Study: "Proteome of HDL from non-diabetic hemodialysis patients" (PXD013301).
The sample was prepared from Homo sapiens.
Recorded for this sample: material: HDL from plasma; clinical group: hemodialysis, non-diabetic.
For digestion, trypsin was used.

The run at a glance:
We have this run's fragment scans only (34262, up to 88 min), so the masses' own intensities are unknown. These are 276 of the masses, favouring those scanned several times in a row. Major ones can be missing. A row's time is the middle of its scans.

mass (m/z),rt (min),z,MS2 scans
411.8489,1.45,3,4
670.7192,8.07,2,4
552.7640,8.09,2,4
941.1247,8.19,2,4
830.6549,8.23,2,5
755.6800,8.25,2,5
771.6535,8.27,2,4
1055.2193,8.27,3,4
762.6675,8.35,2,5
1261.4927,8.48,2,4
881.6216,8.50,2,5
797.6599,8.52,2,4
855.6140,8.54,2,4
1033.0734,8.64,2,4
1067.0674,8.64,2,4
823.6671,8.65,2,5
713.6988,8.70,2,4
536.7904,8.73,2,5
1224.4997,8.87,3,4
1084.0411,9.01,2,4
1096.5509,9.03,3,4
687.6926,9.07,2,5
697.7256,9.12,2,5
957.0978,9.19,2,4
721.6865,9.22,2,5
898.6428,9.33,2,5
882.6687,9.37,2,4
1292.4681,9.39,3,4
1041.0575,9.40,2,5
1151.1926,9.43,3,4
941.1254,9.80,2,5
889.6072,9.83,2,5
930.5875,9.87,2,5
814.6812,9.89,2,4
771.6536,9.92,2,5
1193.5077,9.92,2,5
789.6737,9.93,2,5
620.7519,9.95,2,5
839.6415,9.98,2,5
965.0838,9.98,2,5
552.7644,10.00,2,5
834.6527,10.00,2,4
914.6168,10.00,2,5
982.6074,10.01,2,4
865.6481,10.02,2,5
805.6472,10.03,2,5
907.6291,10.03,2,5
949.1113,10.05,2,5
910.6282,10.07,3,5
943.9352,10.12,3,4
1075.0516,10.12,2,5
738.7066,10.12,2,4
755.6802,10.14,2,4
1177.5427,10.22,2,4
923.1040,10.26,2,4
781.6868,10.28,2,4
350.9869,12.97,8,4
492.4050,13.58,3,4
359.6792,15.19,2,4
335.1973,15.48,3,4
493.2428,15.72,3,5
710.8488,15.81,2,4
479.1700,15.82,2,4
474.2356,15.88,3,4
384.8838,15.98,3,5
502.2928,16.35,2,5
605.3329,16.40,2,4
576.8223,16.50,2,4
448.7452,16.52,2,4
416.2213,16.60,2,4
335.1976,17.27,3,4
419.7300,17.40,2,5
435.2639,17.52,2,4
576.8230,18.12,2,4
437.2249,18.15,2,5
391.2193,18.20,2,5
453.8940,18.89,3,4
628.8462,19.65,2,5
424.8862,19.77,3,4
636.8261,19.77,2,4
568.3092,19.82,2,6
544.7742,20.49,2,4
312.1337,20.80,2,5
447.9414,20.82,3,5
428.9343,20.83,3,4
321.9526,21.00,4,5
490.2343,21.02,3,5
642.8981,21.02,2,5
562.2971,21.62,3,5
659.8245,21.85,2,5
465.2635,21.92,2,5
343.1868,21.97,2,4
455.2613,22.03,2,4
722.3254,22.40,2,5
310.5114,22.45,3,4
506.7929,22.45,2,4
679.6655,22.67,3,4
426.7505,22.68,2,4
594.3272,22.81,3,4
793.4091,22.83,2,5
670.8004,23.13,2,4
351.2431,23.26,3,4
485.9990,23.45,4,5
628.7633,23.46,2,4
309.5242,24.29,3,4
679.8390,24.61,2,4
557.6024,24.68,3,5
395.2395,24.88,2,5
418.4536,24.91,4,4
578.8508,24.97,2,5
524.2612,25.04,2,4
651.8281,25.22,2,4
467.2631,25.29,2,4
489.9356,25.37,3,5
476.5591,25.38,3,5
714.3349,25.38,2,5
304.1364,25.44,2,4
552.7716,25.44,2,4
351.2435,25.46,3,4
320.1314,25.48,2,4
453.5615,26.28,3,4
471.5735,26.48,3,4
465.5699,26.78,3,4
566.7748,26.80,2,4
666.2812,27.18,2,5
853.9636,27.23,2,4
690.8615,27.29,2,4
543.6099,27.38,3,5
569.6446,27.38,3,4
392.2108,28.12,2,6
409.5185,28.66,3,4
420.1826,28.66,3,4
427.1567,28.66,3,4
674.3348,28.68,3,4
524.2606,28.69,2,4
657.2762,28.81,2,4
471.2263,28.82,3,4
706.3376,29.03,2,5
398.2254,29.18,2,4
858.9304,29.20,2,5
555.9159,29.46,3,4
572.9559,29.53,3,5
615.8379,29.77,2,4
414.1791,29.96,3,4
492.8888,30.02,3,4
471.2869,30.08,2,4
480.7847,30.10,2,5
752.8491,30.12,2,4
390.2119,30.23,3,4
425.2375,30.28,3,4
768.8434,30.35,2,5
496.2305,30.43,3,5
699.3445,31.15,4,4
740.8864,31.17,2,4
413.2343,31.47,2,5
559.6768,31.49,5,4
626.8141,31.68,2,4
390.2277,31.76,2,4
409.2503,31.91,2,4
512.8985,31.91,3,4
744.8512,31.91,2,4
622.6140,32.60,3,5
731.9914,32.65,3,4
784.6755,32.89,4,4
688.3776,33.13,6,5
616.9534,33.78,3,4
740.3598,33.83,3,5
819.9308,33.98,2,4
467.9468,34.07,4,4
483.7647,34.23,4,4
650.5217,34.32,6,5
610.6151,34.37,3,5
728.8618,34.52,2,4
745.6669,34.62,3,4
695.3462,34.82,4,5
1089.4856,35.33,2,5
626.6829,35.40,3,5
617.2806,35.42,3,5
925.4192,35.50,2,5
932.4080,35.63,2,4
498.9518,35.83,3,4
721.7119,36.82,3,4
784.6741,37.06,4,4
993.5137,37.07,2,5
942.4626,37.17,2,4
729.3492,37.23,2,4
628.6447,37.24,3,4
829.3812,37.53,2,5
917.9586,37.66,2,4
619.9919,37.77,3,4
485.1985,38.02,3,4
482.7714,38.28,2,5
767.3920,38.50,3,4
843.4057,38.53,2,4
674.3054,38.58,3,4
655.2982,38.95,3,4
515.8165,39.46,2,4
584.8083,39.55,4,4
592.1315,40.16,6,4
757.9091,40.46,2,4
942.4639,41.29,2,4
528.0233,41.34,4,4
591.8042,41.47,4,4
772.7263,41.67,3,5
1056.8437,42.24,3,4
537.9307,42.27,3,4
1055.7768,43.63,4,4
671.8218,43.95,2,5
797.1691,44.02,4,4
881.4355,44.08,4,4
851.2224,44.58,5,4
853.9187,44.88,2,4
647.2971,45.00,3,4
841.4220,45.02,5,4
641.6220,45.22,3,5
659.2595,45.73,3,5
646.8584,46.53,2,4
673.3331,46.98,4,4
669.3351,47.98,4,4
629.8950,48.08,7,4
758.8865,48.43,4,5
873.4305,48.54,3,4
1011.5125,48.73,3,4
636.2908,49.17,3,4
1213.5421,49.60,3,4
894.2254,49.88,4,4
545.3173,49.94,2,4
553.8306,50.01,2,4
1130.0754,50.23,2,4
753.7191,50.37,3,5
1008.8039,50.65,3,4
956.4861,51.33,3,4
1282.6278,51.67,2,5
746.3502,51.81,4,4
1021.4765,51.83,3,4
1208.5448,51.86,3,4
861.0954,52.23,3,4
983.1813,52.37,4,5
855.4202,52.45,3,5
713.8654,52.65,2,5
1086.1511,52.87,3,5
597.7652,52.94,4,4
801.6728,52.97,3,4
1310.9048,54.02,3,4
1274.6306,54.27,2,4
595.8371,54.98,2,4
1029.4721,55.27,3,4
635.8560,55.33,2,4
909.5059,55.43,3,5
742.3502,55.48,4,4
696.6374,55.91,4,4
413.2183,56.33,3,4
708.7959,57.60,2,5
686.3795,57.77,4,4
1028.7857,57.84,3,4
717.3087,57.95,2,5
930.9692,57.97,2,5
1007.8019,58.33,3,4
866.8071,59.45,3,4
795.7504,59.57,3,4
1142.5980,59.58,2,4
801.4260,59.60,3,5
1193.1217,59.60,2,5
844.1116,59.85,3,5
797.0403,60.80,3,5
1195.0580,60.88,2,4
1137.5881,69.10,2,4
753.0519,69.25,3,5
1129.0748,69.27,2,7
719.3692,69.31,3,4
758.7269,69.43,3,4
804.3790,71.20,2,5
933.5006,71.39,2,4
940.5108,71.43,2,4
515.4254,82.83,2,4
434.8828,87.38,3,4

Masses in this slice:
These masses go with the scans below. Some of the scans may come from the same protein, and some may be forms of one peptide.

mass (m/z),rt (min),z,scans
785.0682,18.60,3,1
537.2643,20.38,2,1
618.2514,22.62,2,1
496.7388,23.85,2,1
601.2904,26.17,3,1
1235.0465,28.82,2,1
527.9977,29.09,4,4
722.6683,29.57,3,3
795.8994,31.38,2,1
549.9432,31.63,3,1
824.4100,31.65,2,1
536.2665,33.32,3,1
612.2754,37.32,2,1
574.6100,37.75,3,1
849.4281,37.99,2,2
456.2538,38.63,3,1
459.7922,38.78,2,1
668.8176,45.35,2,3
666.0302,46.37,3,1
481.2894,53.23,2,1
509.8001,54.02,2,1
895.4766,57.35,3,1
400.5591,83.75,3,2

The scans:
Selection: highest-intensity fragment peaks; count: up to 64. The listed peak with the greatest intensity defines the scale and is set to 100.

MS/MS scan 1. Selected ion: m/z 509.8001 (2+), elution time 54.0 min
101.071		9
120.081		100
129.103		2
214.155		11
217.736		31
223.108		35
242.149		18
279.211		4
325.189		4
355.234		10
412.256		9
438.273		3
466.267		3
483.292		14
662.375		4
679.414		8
Putative peptide: [Carbamidomethyl]-ALLGALTVFG
Reliability: 0.70
Alternatives: something unlisted [0.30]
Interpreted peaks: a1 101.07, immonium F 120.08, a2 214.16, y2 223.11, b2 242.15, b3 355.23, b4 412.26, b5 483.29, b7-H2O 679.41

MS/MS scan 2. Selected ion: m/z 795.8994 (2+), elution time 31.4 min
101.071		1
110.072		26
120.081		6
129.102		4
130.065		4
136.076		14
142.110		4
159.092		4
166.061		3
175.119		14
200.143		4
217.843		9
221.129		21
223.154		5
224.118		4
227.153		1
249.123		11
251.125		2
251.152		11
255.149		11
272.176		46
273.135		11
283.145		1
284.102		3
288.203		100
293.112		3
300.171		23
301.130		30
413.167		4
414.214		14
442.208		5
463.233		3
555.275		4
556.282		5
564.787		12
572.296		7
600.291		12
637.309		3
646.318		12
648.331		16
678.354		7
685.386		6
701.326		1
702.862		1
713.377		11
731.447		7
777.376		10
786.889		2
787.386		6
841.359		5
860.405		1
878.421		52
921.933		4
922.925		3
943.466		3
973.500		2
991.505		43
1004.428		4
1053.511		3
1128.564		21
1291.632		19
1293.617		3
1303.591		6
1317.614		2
Putative peptide: WIYHLTEGSTDLR
Reliability: 0.99
Interpreted peaks: immonium H 110.07, immonium Y 136.08, immonium W 159.09, y1 175.12, int. HL-CO 223.15, int. HL 251.15, a2 272.18, int. YH-CO 273.14, y2 288.20, b2 300.17, int. YH 301.13, int. IYH 414.21, b3 463.23, y10++ 564.79, a4 572.30, b4 600.29, y11-H2O++ 637.31, y11++ 646.32, y6 648.33, a5 685.39, y12++ 702.86, b5 713.38, y7 777.38, prec-H2O++ 786.89, prec-NH3++ 787.39, y8-H2O 860.41, y8 878.42, b7 943.47, y9-H2O 973.50, y9 991.51, y10 1128.56, y11 1291.63, b11 1303.59

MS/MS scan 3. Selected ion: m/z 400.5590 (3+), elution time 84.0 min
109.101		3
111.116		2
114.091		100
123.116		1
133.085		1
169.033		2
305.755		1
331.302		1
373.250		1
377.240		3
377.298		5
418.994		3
Putative peptide: none found

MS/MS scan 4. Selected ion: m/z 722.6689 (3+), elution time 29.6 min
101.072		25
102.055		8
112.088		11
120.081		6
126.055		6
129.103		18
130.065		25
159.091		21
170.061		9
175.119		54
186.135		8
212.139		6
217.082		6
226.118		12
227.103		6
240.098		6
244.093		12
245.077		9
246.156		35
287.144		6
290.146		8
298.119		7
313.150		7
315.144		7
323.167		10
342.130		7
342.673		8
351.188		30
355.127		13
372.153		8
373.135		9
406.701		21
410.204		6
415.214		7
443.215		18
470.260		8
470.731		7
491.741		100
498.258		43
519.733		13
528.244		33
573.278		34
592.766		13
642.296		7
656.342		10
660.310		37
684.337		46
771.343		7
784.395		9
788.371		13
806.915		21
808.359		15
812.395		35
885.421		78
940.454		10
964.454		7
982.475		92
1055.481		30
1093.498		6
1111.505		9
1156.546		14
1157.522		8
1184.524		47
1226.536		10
Putative peptide: no confident match

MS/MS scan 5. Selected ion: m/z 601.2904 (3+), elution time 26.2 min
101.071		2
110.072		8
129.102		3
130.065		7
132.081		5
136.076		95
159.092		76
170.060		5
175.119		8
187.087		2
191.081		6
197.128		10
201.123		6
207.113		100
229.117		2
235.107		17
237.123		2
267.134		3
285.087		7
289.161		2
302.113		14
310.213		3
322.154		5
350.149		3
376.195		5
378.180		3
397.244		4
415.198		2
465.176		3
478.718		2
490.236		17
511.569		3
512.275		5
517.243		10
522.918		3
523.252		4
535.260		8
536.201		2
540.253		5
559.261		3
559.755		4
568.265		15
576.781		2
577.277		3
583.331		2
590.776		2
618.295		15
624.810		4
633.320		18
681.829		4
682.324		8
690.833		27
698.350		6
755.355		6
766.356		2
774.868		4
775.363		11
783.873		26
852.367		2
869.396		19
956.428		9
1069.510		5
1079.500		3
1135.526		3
Putative peptide: SLYRTLSDESIC[Carbamidomethyl]SNR as its M+1 isotope
Reliability: 0.70
Alternatives: something unlisted [0.30]
Interpreted peaks: immonium Y 136.08, y1 175.12, b2 201.12, y2 289.16, y3 376.20, b10-NH3++ 568.27, b10++ 576.78, b11-NH3++ 624.81, b11++ 633.32, b10-NH3 1135.53

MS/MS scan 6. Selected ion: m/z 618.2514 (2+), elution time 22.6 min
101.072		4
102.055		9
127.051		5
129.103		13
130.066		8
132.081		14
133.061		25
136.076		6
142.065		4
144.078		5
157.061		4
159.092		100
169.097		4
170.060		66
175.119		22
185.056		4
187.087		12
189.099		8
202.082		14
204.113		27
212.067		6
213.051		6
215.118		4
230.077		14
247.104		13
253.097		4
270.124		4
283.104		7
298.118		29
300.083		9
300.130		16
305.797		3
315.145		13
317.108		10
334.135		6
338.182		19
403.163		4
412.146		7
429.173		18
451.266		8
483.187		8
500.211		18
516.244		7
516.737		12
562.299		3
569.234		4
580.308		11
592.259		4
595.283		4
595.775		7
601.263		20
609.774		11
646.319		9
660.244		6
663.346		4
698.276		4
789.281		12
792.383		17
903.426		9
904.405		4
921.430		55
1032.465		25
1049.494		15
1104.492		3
Putative peptide: [Carbamidomethyl]-NQEAC[Carbamidomethyl]ELSNN
Reliability: 0.70
Alternatives: something unlisted [0.30]
Interpreted peaks: immonium Q 101.07, immonium E 102.06, y1 133.06, a1 144.08, y2-NH3 230.08, y2 247.10, b2-NH3 283.10, b2 300.13, y3-NH3 317.11, y3 334.14, int. C[Carbamidomethyl]EL 403.16, b3-NH3 412.15, b3 429.17, b4-NH3 483.19, b4 500.21, b5 660.24, b6 789.28

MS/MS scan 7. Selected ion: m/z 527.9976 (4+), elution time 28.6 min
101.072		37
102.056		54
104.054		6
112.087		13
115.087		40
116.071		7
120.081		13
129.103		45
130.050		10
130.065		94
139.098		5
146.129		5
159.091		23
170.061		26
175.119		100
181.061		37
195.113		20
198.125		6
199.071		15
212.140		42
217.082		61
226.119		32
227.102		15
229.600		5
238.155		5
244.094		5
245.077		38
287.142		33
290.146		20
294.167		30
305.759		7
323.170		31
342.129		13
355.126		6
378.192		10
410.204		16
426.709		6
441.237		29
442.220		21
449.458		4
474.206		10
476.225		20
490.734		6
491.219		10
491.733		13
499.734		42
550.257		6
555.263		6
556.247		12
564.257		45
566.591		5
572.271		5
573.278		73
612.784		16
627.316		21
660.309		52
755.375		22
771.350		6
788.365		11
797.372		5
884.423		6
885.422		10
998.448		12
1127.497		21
Putative peptide: EAQKWNQPWLEFDMMR
Reliability: 0.60
Alternatives: something unlisted [0.40]
Interpreted peaks: immonium Q 101.07, a1 102.06, immonium M 104.05, immonium R-NH3 112.09, immonium F 120.08, immonium W 159.09, y1 175.12, b8++ 491.73, y8++ 564.26, y9++ 612.78, int. PWLEFD 788.37, b7 885.42, y8 1127.50

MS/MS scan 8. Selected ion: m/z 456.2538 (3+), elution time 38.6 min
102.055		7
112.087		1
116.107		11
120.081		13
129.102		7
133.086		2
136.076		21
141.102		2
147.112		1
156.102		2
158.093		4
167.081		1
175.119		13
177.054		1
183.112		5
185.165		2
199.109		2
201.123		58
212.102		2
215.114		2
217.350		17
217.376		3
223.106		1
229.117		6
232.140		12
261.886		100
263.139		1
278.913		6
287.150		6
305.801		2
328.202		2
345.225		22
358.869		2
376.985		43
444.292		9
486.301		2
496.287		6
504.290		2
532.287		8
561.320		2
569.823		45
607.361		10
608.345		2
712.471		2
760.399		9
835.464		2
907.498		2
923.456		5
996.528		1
Putative peptide: DLFRVEYVIGR
Reliability: 0.99
Interpreted peaks: immonium E 102.06, immonium R-NH3 112.09, immonium F 120.08, immonium Y 136.08, y1-NH3 158.09, y1 175.12, a2 201.12, y2-NH3 215.11, b2 229.12, y2 232.14, int. YV 263.14, y3-NH3 328.20, y3 345.23, y4 444.29, y8++ 496.29, a4 504.29, b4 532.29, y9++ 569.82, y5 607.36, b6 760.40, y7 835.46, b7 923.46

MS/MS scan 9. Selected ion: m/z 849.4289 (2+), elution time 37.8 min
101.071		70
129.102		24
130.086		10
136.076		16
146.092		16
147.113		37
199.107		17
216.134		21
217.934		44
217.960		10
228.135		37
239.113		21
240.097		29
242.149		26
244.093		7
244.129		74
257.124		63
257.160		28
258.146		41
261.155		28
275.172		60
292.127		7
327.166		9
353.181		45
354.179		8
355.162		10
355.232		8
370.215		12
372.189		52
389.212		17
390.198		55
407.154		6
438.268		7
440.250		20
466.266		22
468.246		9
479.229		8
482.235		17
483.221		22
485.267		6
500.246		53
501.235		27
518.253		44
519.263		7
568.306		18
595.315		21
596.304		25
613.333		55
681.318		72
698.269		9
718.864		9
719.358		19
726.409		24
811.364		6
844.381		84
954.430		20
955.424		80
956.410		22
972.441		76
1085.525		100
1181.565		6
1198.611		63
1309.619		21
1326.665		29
Putative peptide: SGVQQLIQYYQDQK
Reliability: 0.99
Interpreted peaks: immonium Q 101.07, y1-H2O 129.10, y1-NH3 130.09, immonium Y 136.08, y1 147.11, a3 216.13, int. VQ 228.14, int. QL 242.15, int. QD 244.09, b3 244.13, int. QQ 257.12, y2-H2O 257.16, y2-NH3 258.15, y2 275.17, int. QY 292.13, b4-H2O 354.18, b4-NH3 355.16, int. QLI 355.23, b4 372.19, y3 390.20, int. YQD 407.15, b5-H2O 482.24, b5-NH3 483.22, b5 500.25, y4-NH3 501.24, y4 518.25, b6-H2O 595.32, b6-NH3 596.30, b6 613.33, y5 681.32, y11-H2O++ 718.86, y11-NH3++ 719.36, b7 726.41, y6 844.38, y7-H2O 954.43, y7-NH3 955.42, y7 972.44, y8 1085.53, y9 1198.61, y10 1326.67

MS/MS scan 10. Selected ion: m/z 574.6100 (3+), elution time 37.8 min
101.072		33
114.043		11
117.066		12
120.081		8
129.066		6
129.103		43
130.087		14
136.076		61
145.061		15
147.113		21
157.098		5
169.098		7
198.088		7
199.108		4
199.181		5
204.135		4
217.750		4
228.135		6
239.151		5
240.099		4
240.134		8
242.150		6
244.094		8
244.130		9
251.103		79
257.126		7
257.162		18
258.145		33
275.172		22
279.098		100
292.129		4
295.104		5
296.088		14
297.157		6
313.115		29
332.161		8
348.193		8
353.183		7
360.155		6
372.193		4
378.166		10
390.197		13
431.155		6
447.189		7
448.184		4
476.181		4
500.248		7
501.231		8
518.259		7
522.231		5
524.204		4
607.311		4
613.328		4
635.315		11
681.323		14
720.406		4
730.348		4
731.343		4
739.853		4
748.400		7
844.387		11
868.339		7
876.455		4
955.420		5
Putative peptide: not identified

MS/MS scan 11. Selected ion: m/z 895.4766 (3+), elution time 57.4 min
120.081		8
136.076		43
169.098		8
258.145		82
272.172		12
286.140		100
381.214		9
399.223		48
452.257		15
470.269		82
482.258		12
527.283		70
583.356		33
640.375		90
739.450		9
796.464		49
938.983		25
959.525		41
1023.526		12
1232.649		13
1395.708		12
Putative peptide: [Carbamidomethyl]-DLLAGLPAPGVEVYC[Carbamidomethyl]LYGVGLPTPR
Reliability: 0.65
Alternatives: D[Carbamidomethyl]LLAGLPAPGVEVYC[Carbamidomethyl]LYGVGLPTPR [0.10]; something unlisted [0.25]
Localization is not certain.
Interpreted peaks (first sequence): immonium Y 136.08, int. PA 169.10, a2 258.15, y2 272.17, b2 286.14, b3-H2O 381.21, b3 399.22, b4-H2O 452.26, b4 470.27, int. PGVEV 482.26, b5 527.28, y5 583.36, b6 640.38, y7 739.45, y8 796.46, y17++ 938.98, y9 959.53, y11 1232.65, y12 1395.71

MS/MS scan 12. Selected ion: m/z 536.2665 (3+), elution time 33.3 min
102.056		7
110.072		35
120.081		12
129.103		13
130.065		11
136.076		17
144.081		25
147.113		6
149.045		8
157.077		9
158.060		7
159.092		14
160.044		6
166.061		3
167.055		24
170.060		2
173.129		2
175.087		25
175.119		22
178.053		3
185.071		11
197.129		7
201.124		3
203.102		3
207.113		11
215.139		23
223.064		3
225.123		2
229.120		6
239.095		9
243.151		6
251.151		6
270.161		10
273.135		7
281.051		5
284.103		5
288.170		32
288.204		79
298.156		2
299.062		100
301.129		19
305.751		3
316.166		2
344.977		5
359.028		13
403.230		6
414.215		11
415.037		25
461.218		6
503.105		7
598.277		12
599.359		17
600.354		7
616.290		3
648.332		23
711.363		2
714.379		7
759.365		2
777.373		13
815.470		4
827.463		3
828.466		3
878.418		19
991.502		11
Against scan 2, the neutral mass is about 15.99 Da heavier. The peaks in common include scan 2's y1, y2, y6, y7, y8 and y9. Moved by the same mass: that scan's b2 to 316.17, b4 to 616.29.
Putative peptide: W[Oxidation]IYHLTEGSTDLR
Reliability: 0.65
Alternatives: something unlisted [0.35]
Interpreted peaks: immonium E 102.06, immonium H 110.07, immonium Y 136.08, immonium W 159.09, a1 175.09, y1 175.12, int. LT-H2O 197.13, int. DL-CO 201.12, int. LT 215.14, int. DL 229.12, int. HL 251.15, int. YH-CO 273.14, a2 288.17, y2 288.20, b2-H2O 298.16, int. YH 301.13, b2 316.17, y3 403.23, int. IYH 414.22, b3-H2O 461.22, b4-H2O 598.28, b4 616.29, y6 648.33, b5-H2O 711.36, y7-H2O 759.37, y7 777.37, y8 878.42, y9 991.50

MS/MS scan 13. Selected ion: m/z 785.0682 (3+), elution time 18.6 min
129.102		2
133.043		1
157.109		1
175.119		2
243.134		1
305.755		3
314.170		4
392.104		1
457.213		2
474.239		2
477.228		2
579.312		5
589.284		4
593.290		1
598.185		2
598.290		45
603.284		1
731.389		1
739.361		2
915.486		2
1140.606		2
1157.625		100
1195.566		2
Putative peptide: none found

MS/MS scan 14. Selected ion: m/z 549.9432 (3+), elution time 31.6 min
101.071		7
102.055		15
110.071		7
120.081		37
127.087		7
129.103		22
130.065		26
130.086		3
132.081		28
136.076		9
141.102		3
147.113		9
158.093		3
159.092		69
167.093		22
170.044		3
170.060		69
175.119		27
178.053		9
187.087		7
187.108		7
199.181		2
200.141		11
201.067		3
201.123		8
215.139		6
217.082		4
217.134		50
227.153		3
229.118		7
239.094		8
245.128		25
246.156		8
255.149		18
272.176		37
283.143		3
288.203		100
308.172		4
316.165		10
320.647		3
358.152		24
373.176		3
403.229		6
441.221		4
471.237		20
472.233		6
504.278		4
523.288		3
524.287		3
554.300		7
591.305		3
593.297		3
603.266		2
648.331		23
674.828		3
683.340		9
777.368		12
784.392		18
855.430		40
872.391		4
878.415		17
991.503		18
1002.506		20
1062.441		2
Relative to scan 2, the neutral mass is about 57.02 Da heavier. The peaks in common include that scan's y1, y2, y6, y7, y8 and y9. Moved by the same mass, divided by the ion's charge: that scan's y10++ to 593.30, y11++ to 674.83.
Putative peptide: WIYH[Carbamidomethyl]LTEGSTDLR
Reliability: 0.90
Interpreted peaks: immonium E 102.06, immonium H 110.07, immonium Y 136.08, y1-NH3 158.09, immonium W 159.09, y1 175.12, a2 272.18, y2 288.20, y3 403.23, int. IYH[Carbamidomethyl] 471.24, y4 504.28, y5 591.31, y10++ 593.30, y6 648.33, y11++ 674.83, y7 777.37, y8 878.42, y9 991.50

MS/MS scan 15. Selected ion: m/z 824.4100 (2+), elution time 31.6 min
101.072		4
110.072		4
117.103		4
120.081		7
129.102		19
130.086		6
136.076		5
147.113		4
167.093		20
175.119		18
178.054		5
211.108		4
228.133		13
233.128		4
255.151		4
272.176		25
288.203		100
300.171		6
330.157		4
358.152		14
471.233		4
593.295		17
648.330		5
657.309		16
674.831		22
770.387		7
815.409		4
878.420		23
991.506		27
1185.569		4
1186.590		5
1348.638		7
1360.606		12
Same neutral mass as scan 14, at another charge and at about the same time. The peaks in common include that scan's y1, y2, y6, y8, y9, y10++ and y11++.
Putative peptide: WIYH[Carbamidomethyl]LTEGSTDLR
Reliability: 0.90
Interpreted peaks: immonium H 110.07, immonium Y 136.08, y1 175.12, a2 272.18, y2 288.20, b2 300.17, int. YH[Carbamidomethyl]-CO 330.16, int. YH[Carbamidomethyl] 358.15, int. IYH[Carbamidomethyl] 471.23, y10++ 593.30, y6 648.33, b4 657.31, y11++ 674.83, b5 770.39, prec-H2O++ 815.41, y8 878.42, y9 991.51, y10 1185.57, y11 1348.64, b11 1360.61

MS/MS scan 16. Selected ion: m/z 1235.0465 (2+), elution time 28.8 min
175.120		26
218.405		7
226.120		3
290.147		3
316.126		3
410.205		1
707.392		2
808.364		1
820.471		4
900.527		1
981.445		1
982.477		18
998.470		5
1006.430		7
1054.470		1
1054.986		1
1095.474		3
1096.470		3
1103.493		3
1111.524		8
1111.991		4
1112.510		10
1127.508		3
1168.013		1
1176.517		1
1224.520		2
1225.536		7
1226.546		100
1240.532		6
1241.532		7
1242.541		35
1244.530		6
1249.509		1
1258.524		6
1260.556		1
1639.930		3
Putative peptide: none found

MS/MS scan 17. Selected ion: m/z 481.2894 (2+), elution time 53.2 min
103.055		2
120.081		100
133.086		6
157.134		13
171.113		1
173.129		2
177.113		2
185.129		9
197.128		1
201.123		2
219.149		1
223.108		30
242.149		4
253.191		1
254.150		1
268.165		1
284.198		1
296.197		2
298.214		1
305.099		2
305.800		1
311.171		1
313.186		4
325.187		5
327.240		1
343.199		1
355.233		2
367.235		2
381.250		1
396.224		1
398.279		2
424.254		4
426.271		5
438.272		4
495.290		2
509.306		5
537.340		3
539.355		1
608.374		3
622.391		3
Putative peptide: ALLGALTVFG
Reliability: 0.99
Interpreted peaks: immonium F 120.08, a2 157.13, int. LG 171.11, int. TV-CO 173.13, b2 185.13, int. TV 201.12, y2 223.11, int. LGA 242.15, int. LLG 284.20, b3 298.21, a4 327.24, int. GALT 343.20, b4 355.23, a5 398.28, b5 426.27, b6 539.36, b7-H2O 622.39

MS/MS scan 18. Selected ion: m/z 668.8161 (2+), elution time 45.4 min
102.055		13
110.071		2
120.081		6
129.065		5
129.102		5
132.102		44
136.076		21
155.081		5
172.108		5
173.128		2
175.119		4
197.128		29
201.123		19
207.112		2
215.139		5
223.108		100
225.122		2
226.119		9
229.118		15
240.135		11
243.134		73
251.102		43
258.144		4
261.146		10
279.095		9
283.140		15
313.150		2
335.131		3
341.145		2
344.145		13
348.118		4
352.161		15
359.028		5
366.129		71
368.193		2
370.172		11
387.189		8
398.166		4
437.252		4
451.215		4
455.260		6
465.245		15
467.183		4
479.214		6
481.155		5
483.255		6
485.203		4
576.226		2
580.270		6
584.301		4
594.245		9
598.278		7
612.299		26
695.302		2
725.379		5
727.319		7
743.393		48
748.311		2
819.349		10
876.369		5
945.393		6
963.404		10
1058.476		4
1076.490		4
Putative peptide: SYDLDPGAGSLEI
Reliability: 0.99
Interpreted peaks: immonium E 102.06, int. GA 129.07, y1 132.10, immonium Y 136.08, int. PG 155.08, int. SL-CO 173.13, int. SL 201.12, a2 223.11, int. PGA 226.12, int. DL 229.12, int. GSL-H2O 240.14, y2-H2O 243.13, b2 251.10, int. GSL 258.14, y2 261.15, int. YD 279.10, int. PGAG 283.14, int. DPGA 341.15, int. DLD 344.15, b3-H2O 348.12, b3 366.13, int. PGAGS 370.17, int. GSLE 387.19, a4 451.22, b4 479.21, int. PGAGSL 483.26, b5-H2O 576.23, b5 594.25, y8-H2O 725.38, y8 743.39, b7 748.31, b8 819.35, b9 876.37, b10-H2O 945.39, b10 963.40, b11-H2O 1058.48, b11 1076.49

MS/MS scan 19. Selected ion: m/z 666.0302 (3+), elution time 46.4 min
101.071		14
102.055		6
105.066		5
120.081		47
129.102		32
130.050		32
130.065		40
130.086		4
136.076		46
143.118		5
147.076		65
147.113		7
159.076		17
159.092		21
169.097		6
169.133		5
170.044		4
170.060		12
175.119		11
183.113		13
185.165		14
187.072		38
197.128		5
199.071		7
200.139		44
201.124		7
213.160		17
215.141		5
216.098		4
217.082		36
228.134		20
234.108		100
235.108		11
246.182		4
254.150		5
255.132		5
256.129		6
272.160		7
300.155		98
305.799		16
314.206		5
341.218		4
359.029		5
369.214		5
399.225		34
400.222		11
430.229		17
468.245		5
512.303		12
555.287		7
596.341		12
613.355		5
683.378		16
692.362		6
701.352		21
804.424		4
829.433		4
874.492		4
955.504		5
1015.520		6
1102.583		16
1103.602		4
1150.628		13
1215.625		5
Putative peptide: DALVLTPASLWKPSSPVSQ
Reliability: 0.99
Interpreted peaks: immonium Q 101.07, y1-NH3 130.05, y1 147.08, a2 159.08, immonium W 159.09, int. PA 169.10, int. PV-CO 169.13, int. SL-H2O 183.11, int. LV-CO 185.17, b2 187.07, int. PV 197.13, int. SL 201.12, int. LV 213.16, int. LT 215.14, y2-H2O 216.10, y2-NH3 217.08, y2 234.11, int. PAS 256.13, a3 272.16, b3 300.16, int. VLT 314.21, int. PASL 369.21, b4 399.23, y4 430.23, int. PSSPV 468.25, b5 512.30, b6 613.36, y13++ 692.36, y7 701.35, y8 829.43, y9 1015.52, y11 1215.63

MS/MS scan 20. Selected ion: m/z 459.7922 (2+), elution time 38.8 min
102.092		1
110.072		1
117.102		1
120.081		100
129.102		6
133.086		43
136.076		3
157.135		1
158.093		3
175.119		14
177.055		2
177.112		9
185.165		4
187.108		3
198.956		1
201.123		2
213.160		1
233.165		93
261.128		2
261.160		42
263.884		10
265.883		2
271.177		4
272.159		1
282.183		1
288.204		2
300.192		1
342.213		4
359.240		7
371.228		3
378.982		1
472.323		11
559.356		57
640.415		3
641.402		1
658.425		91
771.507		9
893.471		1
Putative peptide: FLVSLALR
Reliability: 0.99
Interpreted peaks: immonium F 120.08, y1-NH3 158.09, y1 175.12, int. LV-CO 185.17, int. VS 187.11, int. SL 201.12, int. LV 213.16, a2 233.17, b2 261.16, y2-NH3 271.18, int. SLA 272.16, int. LVS-H2O 282.18, y2 288.20, int. LVS 300.19, y3 359.24, int. VSLA 371.23, y4 472.32, y5 559.36, y6-H2O 640.42, y6-NH3 641.40, y6 658.43, y7 771.51

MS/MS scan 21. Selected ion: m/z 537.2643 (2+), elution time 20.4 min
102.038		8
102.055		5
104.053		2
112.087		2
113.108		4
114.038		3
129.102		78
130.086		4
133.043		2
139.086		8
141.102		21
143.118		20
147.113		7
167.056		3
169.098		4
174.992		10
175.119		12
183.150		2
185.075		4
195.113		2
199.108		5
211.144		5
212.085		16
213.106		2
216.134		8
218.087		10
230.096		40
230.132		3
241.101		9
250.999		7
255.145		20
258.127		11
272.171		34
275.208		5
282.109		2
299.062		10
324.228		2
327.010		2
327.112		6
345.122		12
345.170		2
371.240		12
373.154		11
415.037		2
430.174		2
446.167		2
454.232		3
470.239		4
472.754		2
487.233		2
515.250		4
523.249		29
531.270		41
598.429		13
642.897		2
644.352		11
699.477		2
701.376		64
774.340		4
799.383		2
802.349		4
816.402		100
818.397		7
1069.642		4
Putative peptide: no reliable match

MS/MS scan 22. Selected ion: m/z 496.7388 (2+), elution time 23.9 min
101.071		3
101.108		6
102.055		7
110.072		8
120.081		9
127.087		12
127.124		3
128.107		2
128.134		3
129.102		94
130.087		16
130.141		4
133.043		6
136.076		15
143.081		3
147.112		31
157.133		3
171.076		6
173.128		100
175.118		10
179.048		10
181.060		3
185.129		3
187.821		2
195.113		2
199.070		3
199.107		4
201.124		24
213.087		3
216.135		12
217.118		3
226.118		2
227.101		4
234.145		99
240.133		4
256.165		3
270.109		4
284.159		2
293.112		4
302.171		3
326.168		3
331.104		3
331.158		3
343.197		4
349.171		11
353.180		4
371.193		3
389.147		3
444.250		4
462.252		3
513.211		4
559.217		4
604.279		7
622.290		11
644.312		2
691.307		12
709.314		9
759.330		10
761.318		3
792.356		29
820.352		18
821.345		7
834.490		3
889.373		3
Putative peptide: SLTS[Dehydrated]C[Carbamidomethyl]LDSK
Reliability: 0.85
Alternatives: SLT[Dehydrated]SC[Carbamidomethyl]LDSK [0.05]
Localization is not certain.
Interpreted peaks (first sequence): immonium K 101.11, y1-H2O 129.10, y1-NH3 130.09, immonium C(cam) 133.04, int. TS[Dehydrated]-CO 143.08, y1 147.11, int. TS[Dehydrated] 171.08, a2 173.13, b2 201.12, y2-H2O 216.14, y2-NH3 217.12, y2 234.15, b3-H2O 284.16, b3 302.17, y3-H2O 331.16, a4 343.20, y3 349.17, b4-H2O 353.18, b4 371.19, int. C[Carbamidomethyl]LD 389.15, y4-H2O 444.25, y4 462.25, b5-H2O 513.21, y5-H2O 604.28, y5 622.29, b6 644.31, y6 691.31, b7 759.33, y7 792.36

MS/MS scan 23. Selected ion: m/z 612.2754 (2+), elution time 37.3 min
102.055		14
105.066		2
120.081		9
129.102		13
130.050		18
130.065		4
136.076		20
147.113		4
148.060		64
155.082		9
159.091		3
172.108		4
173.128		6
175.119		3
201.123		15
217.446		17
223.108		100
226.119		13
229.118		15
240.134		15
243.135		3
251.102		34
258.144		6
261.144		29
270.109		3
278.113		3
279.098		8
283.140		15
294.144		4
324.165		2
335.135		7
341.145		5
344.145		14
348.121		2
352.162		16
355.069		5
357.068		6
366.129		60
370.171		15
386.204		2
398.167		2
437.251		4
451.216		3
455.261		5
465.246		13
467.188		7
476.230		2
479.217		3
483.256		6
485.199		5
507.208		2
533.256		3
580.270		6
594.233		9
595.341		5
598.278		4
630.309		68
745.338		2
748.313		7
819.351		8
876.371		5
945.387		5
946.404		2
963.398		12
Against scan 18, the neutral mass is about 113.08 Da lighter. Shared peaks include scan 18's b2, b3, b4, b7, b8, b9 and b10. Moved by the same mass: that scan's y2 to 148.06 (y1 here), y8 to 630.31 (y7 here).
Putative peptide: SYDLDPGAGSLE
Reliability: 0.99
Interpreted peaks: immonium E 102.06, y1-H2O 130.05, immonium Y 136.08, y1 148.06, int. PG 155.08, int. SL-CO 173.13, int. SL 201.12, a2 223.11, int. PGA 226.12, int. DL 229.12, int. GSL-H2O 240.13, y2-H2O 243.14, b2 251.10, int. GSL 258.14, y2 261.14, int. DPG 270.11, int. YD 279.10, int. PGAG 283.14, int. DPGA 341.15, int. DLD 344.15, b3-H2O 348.12, b3 366.13, int. PGAGS 370.17, a4 451.22, y5 476.23, b4 479.22, int. PGAGSL 483.26, int. YDLD 507.21, y6 533.26, y7 630.31, y8 745.34, b7 748.31, b8 819.35, b9 876.37, b10-H2O 945.39, b10 963.40

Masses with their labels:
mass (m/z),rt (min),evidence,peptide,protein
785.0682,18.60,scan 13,unlabelled,-
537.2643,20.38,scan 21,unlabelled,-
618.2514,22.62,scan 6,[Carbamidomethyl]-NQEAC[Carbamidomethyl]ELSNN (uncertain),"APOM, if the peptide is right"
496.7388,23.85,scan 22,SLTS[Dehydrated]C[Carbamidomethyl]LDSK (site uncertain),APOM
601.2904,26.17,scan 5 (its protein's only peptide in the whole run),SLYRTLSDESIC[Carbamidomethyl]SNR as its M+1 isotope (uncertain),"SIPA1L2, if the peptide is right (rests on one peptide)"
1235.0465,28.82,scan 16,unlabelled,-
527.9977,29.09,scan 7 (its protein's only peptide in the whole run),EAQKWNQPWLEFDMMR (uncertain),"MRPL19, if the peptide is right (rests on one peptide)"
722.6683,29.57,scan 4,unlabelled,-
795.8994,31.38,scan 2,WIYHLTEGSTDLR,APOM
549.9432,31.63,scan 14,WIYH[Carbamidomethyl]LTEGSTDLR,APOM
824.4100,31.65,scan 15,WIYH[Carbamidomethyl]LTEGSTDLR,APOM
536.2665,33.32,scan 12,W[Oxidation]IYHLTEGSTDLR (uncertain),"APOM, if the peptide is right"
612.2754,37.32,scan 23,SYDLDPGAGSLE,APOF
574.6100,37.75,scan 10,unlabelled,-
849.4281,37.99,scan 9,SGVQQLIQYYQDQK,APOF
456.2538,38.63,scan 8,DLFRVEYVIGR,F13A1
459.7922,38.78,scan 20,FLVSLALR,APOF
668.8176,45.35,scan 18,SYDLDPGAGSLEI,APOF
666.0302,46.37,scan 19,DALVLTPASLWKPSSPVSQ,BPIFB1
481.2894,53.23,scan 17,ALLGALTVFG,SCGB3A1
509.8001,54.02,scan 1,[Carbamidomethyl]-ALLGALTVFG (uncertain),"SCGB3A1, if the peptide is right"
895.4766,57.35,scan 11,[Carbamidomethyl]-DLLAGLPAPGVEVYC[Carbamidomethyl]LYGVGLPTPR (uncertain),"LCAT, if the peptide is right"
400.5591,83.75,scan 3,unlabelled,-

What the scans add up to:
- Scans 2, 14, 15 and 22: 2 peptides of Apolipoprotein M (APOM, O95445). These scans cover residues 100-112 and 163-171 of its 188 residues. Scans 6 and 12 may belong here too.
- Scans 9, 18, 20 and 23: 4 peptides of Apolipoprotein F (APOF, Q13790). These scans cover residues 85-92, 251-264 and 314-326 of its 326 residues.